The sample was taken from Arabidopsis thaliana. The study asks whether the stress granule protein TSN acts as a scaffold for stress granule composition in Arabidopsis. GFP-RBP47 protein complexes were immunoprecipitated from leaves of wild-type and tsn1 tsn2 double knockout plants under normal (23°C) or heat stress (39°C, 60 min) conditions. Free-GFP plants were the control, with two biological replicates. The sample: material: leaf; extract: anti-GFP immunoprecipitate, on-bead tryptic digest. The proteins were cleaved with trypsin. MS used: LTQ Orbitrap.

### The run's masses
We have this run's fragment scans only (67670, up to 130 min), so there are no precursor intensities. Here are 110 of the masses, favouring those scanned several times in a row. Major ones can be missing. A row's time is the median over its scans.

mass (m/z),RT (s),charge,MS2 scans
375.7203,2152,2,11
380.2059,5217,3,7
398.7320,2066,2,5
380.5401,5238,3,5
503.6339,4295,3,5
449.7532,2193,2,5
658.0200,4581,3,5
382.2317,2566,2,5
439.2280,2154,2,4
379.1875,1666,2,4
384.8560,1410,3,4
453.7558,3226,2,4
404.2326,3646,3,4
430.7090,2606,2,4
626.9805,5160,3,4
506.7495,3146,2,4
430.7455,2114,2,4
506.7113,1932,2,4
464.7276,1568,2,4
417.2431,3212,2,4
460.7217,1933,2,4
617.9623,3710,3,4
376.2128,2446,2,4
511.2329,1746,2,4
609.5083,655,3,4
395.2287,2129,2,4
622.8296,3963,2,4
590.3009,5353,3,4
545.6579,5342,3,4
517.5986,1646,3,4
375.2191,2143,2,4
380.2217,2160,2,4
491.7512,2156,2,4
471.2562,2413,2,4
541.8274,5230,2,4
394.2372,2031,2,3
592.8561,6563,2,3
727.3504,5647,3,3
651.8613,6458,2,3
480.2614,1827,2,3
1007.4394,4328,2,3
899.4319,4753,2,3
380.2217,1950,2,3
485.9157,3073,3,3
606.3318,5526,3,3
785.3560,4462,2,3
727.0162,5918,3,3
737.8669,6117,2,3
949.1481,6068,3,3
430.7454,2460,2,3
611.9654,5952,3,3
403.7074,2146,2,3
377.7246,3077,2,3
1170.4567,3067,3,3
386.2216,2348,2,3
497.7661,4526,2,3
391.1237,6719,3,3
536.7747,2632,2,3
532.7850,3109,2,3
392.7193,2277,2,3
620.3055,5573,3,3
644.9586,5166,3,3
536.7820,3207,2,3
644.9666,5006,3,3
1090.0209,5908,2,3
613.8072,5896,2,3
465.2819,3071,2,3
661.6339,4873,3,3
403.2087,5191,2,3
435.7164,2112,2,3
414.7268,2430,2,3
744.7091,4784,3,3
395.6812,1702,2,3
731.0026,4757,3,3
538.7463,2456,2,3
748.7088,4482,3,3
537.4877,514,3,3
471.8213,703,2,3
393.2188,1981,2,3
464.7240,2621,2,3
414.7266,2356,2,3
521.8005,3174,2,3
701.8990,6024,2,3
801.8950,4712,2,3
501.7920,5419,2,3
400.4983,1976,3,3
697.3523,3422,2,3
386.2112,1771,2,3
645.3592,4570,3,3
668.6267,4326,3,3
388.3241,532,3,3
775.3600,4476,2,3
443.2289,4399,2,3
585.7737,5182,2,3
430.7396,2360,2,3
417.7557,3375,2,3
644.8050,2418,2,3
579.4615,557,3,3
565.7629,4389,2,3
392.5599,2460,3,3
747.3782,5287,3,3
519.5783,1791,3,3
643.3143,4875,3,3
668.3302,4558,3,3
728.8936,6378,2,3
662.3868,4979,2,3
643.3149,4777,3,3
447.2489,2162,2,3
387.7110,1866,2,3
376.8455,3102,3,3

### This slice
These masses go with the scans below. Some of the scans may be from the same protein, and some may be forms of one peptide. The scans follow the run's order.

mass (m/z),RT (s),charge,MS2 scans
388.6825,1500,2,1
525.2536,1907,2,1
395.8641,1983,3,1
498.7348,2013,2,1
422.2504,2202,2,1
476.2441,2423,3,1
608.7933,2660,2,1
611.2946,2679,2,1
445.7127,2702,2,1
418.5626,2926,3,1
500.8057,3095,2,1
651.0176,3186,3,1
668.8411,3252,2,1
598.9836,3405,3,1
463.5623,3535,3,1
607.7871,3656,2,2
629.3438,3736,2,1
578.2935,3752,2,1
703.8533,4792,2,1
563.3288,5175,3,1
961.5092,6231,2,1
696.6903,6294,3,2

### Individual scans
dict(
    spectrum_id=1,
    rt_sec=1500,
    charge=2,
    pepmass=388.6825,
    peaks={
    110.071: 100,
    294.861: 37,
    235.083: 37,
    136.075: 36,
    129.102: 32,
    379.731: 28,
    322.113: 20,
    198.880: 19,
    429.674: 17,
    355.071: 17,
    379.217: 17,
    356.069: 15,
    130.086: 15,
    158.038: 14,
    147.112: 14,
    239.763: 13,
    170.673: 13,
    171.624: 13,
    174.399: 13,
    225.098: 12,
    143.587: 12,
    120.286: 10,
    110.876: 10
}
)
Ranking: no peptide assigned

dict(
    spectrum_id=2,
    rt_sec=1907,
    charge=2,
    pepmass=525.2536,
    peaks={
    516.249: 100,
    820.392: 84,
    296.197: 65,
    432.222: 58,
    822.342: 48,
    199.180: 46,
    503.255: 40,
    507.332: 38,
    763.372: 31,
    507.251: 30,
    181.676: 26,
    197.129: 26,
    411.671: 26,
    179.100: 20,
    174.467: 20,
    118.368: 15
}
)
Ranking:
- QTGPYAGEAR (prob. 0.90)
From: Protein THALLO (THAL, Q8L3P4)
Matched peaks:
ion	m/z
y4	432.222
y5	503.255
y7	763.372
y8	820.392
p-H2O^2	516.249

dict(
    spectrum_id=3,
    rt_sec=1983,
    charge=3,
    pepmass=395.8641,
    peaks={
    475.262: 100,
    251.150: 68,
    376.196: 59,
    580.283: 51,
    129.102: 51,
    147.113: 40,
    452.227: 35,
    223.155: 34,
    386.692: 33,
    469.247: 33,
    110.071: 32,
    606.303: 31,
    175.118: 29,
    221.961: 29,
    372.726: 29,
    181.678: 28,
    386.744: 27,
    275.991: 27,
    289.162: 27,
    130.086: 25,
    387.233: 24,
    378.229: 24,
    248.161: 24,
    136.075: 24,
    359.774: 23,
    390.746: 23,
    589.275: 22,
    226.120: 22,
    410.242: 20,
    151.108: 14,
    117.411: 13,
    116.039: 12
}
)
Ranking:
- HISNQMVSNR (prob. 0.99)
From: Protein THALLO (THAL, Q8L3P4)
Matched peaks:
ion	m/z
y1	175.118
y2	289.162
y3	376.196
y4	475.262
y5	606.303
b2	251.150
b4	452.227
b5	580.283
y5-NH3	589.275
a2	223.155
imm. H	110.071

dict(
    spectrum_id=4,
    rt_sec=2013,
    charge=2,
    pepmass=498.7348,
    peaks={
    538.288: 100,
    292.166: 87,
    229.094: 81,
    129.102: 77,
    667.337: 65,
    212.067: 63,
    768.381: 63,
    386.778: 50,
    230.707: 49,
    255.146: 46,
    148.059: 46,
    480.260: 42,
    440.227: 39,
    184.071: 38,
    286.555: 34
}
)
Ranking:
- NNTEYKVE (prob. 0.99)
From: Small ribosomal subunit protein eS7z (RPS7A, Q9C514)
Matched peaks:
ion	m/z
y1	148.059
y4	538.288
y5	667.337
y6	768.381
b2	229.094
b2-NH3	212.067
internal-YK	292.166

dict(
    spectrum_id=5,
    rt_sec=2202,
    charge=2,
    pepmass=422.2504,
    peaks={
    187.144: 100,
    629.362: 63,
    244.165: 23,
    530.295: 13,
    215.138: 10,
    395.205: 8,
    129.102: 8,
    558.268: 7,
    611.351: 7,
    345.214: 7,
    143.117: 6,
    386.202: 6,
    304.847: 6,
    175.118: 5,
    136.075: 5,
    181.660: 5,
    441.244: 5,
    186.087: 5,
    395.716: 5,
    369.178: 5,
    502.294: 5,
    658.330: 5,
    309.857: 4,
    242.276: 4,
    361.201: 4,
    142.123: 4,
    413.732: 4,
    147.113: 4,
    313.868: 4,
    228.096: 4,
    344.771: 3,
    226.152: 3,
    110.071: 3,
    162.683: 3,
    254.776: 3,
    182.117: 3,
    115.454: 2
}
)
Ranking:
- TIVANTPK (prob. 0.95)
From: Protein ILITYHIA (ILA, F4I893)
Matched peaks:
ion	m/z
y1	147.113
y2	244.165
y3	345.214
y5	530.295
y6	629.362
b2	215.138
y1-H2O	129.102
y4-H2O	441.244
y6-H2O	611.351
a2	187.144
p-NH3^2	413.732
internal-AN	186.087
internal-VANT	386.202

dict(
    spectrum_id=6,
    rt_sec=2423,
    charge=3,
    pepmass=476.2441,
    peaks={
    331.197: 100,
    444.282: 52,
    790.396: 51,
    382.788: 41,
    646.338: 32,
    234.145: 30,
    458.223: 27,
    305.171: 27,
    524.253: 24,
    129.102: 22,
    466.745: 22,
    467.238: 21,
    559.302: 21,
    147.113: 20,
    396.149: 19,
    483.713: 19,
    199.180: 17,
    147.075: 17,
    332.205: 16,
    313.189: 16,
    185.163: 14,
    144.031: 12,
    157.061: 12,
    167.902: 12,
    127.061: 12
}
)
Ranking:
- KHEELGSSDLPSK (prob. 0.99)
From: Surfeit locus protein 2 (SURF2) (At5g14440, A0A178U9Q1)
Matched peaks:
ion	m/z
y1	147.113
y2	234.145
y3	331.197
y4	444.282
y5	559.302
y6	646.338
y8	790.396
b4	524.253
y1-H2O	129.102
y3-H2O	313.189
b9-NH3^2	483.713
internal-HEE	396.149

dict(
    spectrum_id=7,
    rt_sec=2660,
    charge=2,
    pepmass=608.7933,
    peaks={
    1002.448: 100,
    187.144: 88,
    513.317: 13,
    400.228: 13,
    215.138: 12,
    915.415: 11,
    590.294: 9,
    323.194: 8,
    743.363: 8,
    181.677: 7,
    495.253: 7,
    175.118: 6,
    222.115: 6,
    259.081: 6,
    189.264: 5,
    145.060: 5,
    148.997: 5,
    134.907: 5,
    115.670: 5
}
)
Ranking:
- TISGDDDLPQR (prob. 0.99)
From: Protein THALLO (THAL, Q8L3P4)
Matched peaks:
ion	m/z
y1	175.118
y3	400.228
y4	513.317
y6	743.363
y8	915.415
y9	1002.448
b2	215.138
a2	187.144
internal-SG	145.060

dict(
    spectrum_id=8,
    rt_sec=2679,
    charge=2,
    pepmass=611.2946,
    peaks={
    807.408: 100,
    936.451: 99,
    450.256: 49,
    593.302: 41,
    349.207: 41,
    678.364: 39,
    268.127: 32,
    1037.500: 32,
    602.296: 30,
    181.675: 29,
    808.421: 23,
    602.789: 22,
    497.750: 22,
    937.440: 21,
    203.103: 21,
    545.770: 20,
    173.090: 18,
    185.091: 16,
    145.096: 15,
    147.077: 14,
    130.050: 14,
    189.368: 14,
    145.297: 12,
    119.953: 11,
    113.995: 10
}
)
Ranking:
- [+42.0106]-AATEEEVTTTK (prob. 0.99)
From: Surfeit locus protein 2 (SURF2) (At5g14440, A0A178U9Q1)
Matched peaks:
ion	m/z
y3	349.207
y4	450.256
y6	678.364
y7	807.408
y8	936.451
y9	1037.500
b2	185.091
y10-H2O^2	545.770
b3-H2O	268.127
p-H2O^2	602.296
p-NH3^2	602.789
internal-AT-CO	145.096
internal-AT	173.090
internal-TT	203.103

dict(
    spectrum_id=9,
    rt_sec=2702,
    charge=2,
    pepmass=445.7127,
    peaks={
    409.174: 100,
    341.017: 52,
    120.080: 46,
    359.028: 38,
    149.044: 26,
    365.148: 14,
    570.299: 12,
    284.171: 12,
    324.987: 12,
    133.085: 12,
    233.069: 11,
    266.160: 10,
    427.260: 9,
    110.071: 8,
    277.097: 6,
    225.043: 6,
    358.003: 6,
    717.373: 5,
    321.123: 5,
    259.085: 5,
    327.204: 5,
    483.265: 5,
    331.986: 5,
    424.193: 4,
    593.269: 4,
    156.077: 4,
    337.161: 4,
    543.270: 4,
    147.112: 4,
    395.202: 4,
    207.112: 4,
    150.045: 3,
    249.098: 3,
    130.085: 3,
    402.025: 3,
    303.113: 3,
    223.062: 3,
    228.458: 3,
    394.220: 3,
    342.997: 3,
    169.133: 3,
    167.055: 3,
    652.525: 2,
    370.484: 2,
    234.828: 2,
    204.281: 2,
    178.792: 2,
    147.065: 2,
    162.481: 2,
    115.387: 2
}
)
Ranking:
- [+42.0106]-MFSAQHK (prob. 0.99)
From: Small ribosomal subunit protein eS7z (RPS7A, Q9C514)
Matched peaks:
ion	m/z
y1	147.112
y2	284.171
y4	483.265
y5	570.299
y6	717.373
b2	321.123
y1-NH3	130.085
y2-H2O	266.160
y3-H2O	394.220
y3-NH3	395.202
b2-H2O	303.113
internal-AQH	337.161
internal-SAQH	424.193
imm. H	110.071
imm. F	120.080

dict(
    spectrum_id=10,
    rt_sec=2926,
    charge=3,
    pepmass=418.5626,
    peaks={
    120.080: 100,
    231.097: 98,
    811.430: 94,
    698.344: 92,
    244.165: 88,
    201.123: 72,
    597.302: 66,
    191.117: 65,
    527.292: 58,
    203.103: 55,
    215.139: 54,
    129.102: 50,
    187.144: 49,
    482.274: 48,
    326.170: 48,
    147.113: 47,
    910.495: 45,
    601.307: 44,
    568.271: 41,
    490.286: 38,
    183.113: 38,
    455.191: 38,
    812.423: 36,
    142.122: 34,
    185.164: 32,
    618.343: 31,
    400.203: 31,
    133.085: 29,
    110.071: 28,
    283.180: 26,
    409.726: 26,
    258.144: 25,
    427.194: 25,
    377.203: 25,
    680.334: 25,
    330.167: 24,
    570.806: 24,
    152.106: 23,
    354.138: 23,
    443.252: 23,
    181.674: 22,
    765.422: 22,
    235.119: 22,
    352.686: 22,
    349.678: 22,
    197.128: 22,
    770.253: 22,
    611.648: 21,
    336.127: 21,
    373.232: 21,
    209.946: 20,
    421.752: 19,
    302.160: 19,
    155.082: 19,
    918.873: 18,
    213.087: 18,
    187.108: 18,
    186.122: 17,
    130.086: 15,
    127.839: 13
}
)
Ranking:
- LTEVLTDTHPK (prob. 0.99)
From: a variant or close relative of Protein ILITYHIA (ILA, F4I893)
Matched peaks:
ion	m/z
y1	147.113
y2	244.165
y3^2	191.117
y4	482.274
y5	597.302
y6	698.344
y6^2	349.678
y7	811.430
y8	910.495
y10^2	570.806
b2	215.139
b4	443.252
y1-H2O	129.102
y1-NH3	130.086
y6-H2O	680.334
b2-H2O	197.128
b3-H2O	326.170
a2	187.144
internal-TEV	330.167
internal-DTH	354.138
internal-TDTH	455.191
imm. H	110.071

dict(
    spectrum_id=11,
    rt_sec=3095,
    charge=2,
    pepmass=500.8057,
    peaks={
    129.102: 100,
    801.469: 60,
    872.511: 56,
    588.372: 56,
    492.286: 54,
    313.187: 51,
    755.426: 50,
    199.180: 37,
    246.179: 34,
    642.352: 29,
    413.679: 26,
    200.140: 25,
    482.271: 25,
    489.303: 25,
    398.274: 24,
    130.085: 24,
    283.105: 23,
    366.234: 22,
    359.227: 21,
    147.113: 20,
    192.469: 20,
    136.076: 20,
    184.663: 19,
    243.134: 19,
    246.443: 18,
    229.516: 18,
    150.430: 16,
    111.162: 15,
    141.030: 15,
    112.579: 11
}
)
Ranking:
- KAVDDLIVK (prob. 0.99)
From: Protein ILITYHIA (ILA, F4I893)
Matched peaks:
ion	m/z
y1	147.113
y2	246.179
y7	801.469
y8	872.511
b2	200.140
b6	642.352
b7	755.426
y1-H2O	129.102
y1-NH3	130.085
p-NH3^2	492.286

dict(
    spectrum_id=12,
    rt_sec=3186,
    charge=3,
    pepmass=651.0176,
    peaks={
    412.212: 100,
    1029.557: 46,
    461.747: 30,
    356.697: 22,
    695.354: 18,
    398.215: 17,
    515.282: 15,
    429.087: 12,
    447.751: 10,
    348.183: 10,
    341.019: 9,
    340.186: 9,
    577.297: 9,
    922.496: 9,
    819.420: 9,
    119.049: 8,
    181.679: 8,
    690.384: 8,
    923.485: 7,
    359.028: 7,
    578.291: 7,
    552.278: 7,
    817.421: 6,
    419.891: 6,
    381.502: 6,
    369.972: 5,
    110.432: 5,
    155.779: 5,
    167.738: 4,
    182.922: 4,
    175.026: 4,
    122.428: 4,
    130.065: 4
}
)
Ranking:
- RVGGSTHQVPIEIGSTQGK (prob. 0.90)
From: Small ribosomal subunit protein uS7cz/uS7cy (rps7-A, P61841)
Matched peaks:
ion	m/z
y6	577.297
y7	690.384
y8	819.420
y10	1029.557
y10^2	515.282
b7	695.354
b7^2	348.183
b8^2	412.212
b9^2	461.747
internal-PIE	340.186

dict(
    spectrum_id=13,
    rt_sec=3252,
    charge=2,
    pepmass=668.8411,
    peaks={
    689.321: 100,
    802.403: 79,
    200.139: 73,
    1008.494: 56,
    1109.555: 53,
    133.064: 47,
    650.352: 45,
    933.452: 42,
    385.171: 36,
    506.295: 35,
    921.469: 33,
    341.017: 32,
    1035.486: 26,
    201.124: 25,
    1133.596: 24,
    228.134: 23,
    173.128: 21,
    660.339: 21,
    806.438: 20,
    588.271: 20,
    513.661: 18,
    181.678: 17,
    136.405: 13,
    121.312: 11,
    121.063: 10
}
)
Ranking:
- NLTSN[+0.9840]GVGSPVYK (prob. 0.99)
From: WD-40 repeat-containing protein MSI5 (MSI5, Q9SU78)
Matched peaks:
ion	m/z
y4	506.295
y6	650.352
y8	806.438
y9	921.469
y10	1008.494
y11	1109.555
b2	228.134
b6	588.271
a2	200.139
p-NH3^2	660.339

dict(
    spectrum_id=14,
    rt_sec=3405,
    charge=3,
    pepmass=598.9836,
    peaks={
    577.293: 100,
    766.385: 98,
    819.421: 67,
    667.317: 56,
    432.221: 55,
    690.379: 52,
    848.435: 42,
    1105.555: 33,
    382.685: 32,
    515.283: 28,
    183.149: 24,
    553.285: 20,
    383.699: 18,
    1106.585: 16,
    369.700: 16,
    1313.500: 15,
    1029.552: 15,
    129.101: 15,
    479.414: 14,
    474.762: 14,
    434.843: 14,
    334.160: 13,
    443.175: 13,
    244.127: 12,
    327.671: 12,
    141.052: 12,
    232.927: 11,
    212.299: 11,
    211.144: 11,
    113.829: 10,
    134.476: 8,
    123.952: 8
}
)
Compared with scan 12, the neutral mass is about 156.10 Da lighter. Recurring here: that scan's y6, y7, y8, y10 and y10^2. Moved by the same mass, divided by the ion's charge: scan 12's b8^2 to 334.160 (b7^2 here), b9^2 to 383.699 (b8^2 here).
Ranking:
- VGGSTHQVPIEIGSTQGK (prob. 0.90)
From: Small ribosomal subunit protein uS7cz/uS7cy (rps7-A, P61841)
Matched peaks:
ion	m/z
y6	577.293
y7	690.379
y8	819.421
y10	1029.552
y10^2	515.283
y17^2	848.435
b7	667.317
b7^2	334.160
b8	766.385
b8^2	383.699
b9^2	432.221
b11	1105.555
b11^2	553.285
a2	129.101
internal-PI-CO	183.149
internal-PI	211.144

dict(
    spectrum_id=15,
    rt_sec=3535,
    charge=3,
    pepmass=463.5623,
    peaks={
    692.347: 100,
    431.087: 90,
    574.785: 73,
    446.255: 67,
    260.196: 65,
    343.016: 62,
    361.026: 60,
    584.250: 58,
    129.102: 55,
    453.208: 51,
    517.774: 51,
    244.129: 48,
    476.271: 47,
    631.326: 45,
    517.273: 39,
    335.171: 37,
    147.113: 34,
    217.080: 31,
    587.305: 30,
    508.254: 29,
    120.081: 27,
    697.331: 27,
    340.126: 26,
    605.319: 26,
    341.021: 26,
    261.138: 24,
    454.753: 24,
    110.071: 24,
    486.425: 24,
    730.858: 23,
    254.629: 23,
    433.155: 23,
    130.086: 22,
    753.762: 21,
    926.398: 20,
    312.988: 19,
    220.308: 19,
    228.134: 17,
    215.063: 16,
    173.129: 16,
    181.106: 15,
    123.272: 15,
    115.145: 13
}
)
Ranking:
- LSHDMLSETDIK (prob. 0.99)
From: Protein ILITYHIA (ILA, F4I893)
Matched peaks:
ion	m/z
y1	147.113
y2	260.196
y4	476.271
y5	605.319
y6	692.347
b4	453.208
b5	584.250
b6	697.331
y1-H2O	129.102
y1-NH3	130.086
y5-H2O	587.305
a2	173.129
internal-SHD	340.126
internal-SETD	433.155
imm. H	110.071

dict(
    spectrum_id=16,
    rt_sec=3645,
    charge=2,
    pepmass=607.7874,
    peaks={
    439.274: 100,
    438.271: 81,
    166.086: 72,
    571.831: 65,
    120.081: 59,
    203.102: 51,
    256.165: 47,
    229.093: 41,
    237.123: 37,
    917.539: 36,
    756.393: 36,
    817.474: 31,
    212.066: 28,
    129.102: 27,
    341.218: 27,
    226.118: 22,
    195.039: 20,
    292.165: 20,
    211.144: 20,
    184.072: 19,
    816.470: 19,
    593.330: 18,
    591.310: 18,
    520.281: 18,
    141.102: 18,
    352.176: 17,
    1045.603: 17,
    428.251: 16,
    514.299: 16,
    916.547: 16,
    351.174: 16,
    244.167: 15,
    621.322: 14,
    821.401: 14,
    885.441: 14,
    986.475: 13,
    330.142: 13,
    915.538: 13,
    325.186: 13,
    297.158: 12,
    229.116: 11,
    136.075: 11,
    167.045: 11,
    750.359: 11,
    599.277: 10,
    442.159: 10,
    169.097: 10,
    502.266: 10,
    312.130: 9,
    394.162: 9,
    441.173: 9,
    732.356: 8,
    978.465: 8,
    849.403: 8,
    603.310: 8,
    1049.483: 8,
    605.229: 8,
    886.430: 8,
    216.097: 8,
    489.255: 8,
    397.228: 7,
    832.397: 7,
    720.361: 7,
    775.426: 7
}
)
Against scan 4, the neutral mass is about 218.11 Da heavier. Shared peaks include scan 4's b2. Moved by the same mass: scan 4's y4 to 756.393 (y6 here), y5 to 885.441 (y7 here), y6 to 986.475 (y8 here).
Ranking:
- NNTEYKVEAF (prob. 0.99)
From: Small ribosomal subunit protein eS7z (RPS7A, Q9C514)
Matched peaks:
ion	m/z
y1	166.086
y2	237.123
y5	593.330
y6	756.393
y7	885.441
y8	986.475
b2	229.093
b3	330.142
b7	849.403
b8	978.465
b9	1049.483
b2-NH3	212.066
b3-H2O	312.130
b4-H2O	441.173
b4-NH3	442.159
b5-NH3	605.229
b7-NH3	832.397
p-NH3^2	599.277
internal-TEY	394.162
internal-KVEA	428.251
imm. F	120.081
imm. Y	136.075

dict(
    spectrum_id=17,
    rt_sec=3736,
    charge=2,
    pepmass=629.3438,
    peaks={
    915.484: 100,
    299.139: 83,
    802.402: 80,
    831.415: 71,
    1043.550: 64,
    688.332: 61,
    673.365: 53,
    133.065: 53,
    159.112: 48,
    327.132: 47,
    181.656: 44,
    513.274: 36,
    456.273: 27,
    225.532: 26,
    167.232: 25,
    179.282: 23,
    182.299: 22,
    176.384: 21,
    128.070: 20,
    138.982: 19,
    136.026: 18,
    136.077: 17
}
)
Ranking:
- LTQLEQELQR (prob. 0.45)
- LTQLEQEIQR (prob. 0.45)
From: Transcription factor TGA2 (TGA2, P43273) (or a close relative)
Matched peaks under the best match:
ion	m/z
y5	673.365
y6	802.402
y7	915.484
y8	1043.550
b4	456.273
y8-H2O^2	513.274

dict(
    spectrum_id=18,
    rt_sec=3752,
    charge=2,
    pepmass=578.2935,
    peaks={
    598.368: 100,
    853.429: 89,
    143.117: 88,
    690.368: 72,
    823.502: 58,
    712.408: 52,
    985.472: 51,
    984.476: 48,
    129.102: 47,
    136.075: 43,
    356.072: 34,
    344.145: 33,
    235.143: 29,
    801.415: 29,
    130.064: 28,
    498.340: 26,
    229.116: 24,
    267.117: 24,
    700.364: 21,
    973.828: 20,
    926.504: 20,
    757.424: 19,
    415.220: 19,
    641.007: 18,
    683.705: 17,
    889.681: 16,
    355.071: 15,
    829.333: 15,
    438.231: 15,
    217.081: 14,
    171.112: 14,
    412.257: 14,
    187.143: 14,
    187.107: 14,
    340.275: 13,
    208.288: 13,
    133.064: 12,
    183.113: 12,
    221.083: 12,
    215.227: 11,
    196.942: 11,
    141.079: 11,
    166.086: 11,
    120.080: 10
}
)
Ranking:
- GIMYTDEVVK isolated at M+1 (prob. 0.70)
From: Putative ribosomal protein L6 (At2g18400, Q9ZPX2), if the peptide is right
Matched peaks:
ion	m/z
y6	690.368
y7	853.429
y8	984.476
b2	171.112
y1-H2O	129.102
a2	143.117
internal-DEV	344.145
imm. Y	136.075
y8 M+1	985.472

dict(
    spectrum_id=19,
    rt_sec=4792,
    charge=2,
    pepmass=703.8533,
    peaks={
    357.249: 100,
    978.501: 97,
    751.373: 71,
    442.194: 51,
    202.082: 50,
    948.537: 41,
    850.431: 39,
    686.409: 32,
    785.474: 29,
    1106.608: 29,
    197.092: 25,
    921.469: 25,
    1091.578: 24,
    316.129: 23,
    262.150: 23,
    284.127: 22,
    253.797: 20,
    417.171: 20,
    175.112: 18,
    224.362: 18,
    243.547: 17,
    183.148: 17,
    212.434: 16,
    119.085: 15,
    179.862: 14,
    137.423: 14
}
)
Ranking:
- SNNLGAVGFLGDSR (prob. 0.99)
From: Helicase ATP-binding domain-containing protein (AXX17_At5g33380, A0A178UJD5)
Matched peaks:
ion	m/z
y2	262.150
y7	751.373
y8	850.431
y9	921.469
y10	978.501
y11	1091.578
b2	202.082
b3	316.129
y4-NH3	417.171

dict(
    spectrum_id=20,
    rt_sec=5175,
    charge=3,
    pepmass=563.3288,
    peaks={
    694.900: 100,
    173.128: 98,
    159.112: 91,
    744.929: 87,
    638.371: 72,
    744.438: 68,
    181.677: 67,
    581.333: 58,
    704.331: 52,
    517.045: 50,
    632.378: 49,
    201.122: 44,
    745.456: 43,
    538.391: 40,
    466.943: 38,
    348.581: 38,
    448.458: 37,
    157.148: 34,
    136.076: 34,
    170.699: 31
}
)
Ranking:
- SLVNLGGSKSISISVAR (prob. 0.90)
From: Keratin, type II cytoskeletal 1 (KRT1, P04264, Homo sapiens) (or a close relative), a common contaminant
Matched peaks:
ion	m/z
y6	632.378
y7	745.456
y12^2	581.333
y14^2	694.900
y15^2	744.438
b2	201.122
a2	173.128

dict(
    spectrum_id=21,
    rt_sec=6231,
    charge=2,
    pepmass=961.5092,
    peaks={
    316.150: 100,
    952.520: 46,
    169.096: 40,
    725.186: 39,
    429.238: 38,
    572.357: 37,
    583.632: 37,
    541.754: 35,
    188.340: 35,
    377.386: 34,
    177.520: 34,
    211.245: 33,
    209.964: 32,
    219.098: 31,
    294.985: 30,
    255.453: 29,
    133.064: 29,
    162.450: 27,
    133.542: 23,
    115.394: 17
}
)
Ranking:
- TLTSVHEAILDDVVLPAE (prob. 0.60)
From: Small ribosomal subunit protein eS7z (RPS7A, Q9C514), if the peptide is right
Matched peaks:
ion	m/z
y2	219.098
y3	316.150
y4	429.238
b9	952.520

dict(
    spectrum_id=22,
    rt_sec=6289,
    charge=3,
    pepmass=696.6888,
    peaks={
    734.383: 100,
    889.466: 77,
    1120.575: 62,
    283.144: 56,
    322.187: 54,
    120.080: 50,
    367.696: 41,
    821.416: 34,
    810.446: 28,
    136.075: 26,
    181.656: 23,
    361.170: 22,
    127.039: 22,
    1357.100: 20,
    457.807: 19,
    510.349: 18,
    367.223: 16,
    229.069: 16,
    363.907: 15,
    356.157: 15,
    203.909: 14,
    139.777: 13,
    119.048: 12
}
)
Ranking:
- FYSGRPIIADFSPVTDFR (prob. 0.90)
From: Splicing factor U2af small subunit A (U2AF35A, Q9S709) (or a close relative)
Matched peaks:
ion	m/z
y2	322.187
y6	734.383
y6^2	367.696
y16^2	889.466
b10	1120.575
a2	283.144
imm. F	120.080
imm. Y	136.075

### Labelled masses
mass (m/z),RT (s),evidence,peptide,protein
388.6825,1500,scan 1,unlabelled,-
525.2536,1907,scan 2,QTGPYAGEAR,THAL
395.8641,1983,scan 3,HISNQMVSNR,THAL
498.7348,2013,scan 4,NNTEYKVE,RPS7A
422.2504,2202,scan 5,TIVANTPK,ILA
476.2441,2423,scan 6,KHEELGSSDLPSK,Surfeit locus protein 2 (SURF2) (A0A178U9Q1)
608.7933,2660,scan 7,TISGDDDLPQR,THAL
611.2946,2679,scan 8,[+42.0106]-AATEEEVTTTK,Surfeit locus protein 2 (SURF2) (A0A178U9Q1)
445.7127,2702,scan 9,[+42.0106]-MFSAQHK,RPS7A
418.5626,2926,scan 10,LTEVLTDTHPK,a variant or close relative of ILA
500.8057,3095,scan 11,KAVDDLIVK,ILA
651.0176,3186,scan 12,RVGGSTHQVPIEIGSTQGK,rps7-A
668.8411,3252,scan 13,NLTSN[+0.9840]GVGSPVYK,MSI5
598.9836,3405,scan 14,VGGSTHQVPIEIGSTQGK,rps7-A
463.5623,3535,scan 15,LSHDMLSETDIK,ILA
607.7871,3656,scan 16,NNTEYKVEAF,RPS7A
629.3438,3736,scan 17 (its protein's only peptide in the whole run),LTQLEQELQR (I or L uncertain),TGA2 (or a close relative) (rests on one peptide)
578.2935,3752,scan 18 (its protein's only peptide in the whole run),GIMYTDEVVK isolated at M+1 (uncertain),"Putative ribosomal protein L6 (Q9ZPX2), if the peptide is right (rests on one peptide)"
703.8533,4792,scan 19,SNNLGAVGFLGDSR,Helicase ATP-binding domain-containing protein (A0A178UJD5)
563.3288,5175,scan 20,SLVNLGGSKSISISVAR,"KRT1 of Homo sapiens (or a close relative), a contaminant"
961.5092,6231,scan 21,TLTSVHEAILDDVVLPAE (uncertain),"RPS7A, if the peptide is right"
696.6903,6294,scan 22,FYSGRPIIADFSPVTDFR,U2AF35A (or a close relative)

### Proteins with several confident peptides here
- Scans 2, 3 and 7: 3 peptides of Protein THALLO (THAL, Q8L3P4). These scans cover residues 478-488, 586-595 and 633-642 of its 654 residues.
- Scans 4, 9 and 16: 3 peptides of Small ribosomal subunit protein eS7z (RPS7A, Q9C514). These scans cover residues 1-7 and 161-170 of its 191 residues. Scan 21 may belong here too.
- Scans 5, 10, 11 and 15: 4 peptides of Protein ILITYHIA (ILA, F4I893) or of its close relatives.
- Scans 6 and 8: 2 peptides of Surfeit locus protein 2 (SURF2) (At5g14440, A0A178U9Q1). These scans cover residues 2-12 and 261-273 of its 292 residues.
- Scans 12 and 14: 2 peptides of Small ribosomal subunit protein uS7cz/uS7cy (rps7-A, P61841). These scans cover residues 79-97 of its 155 residues.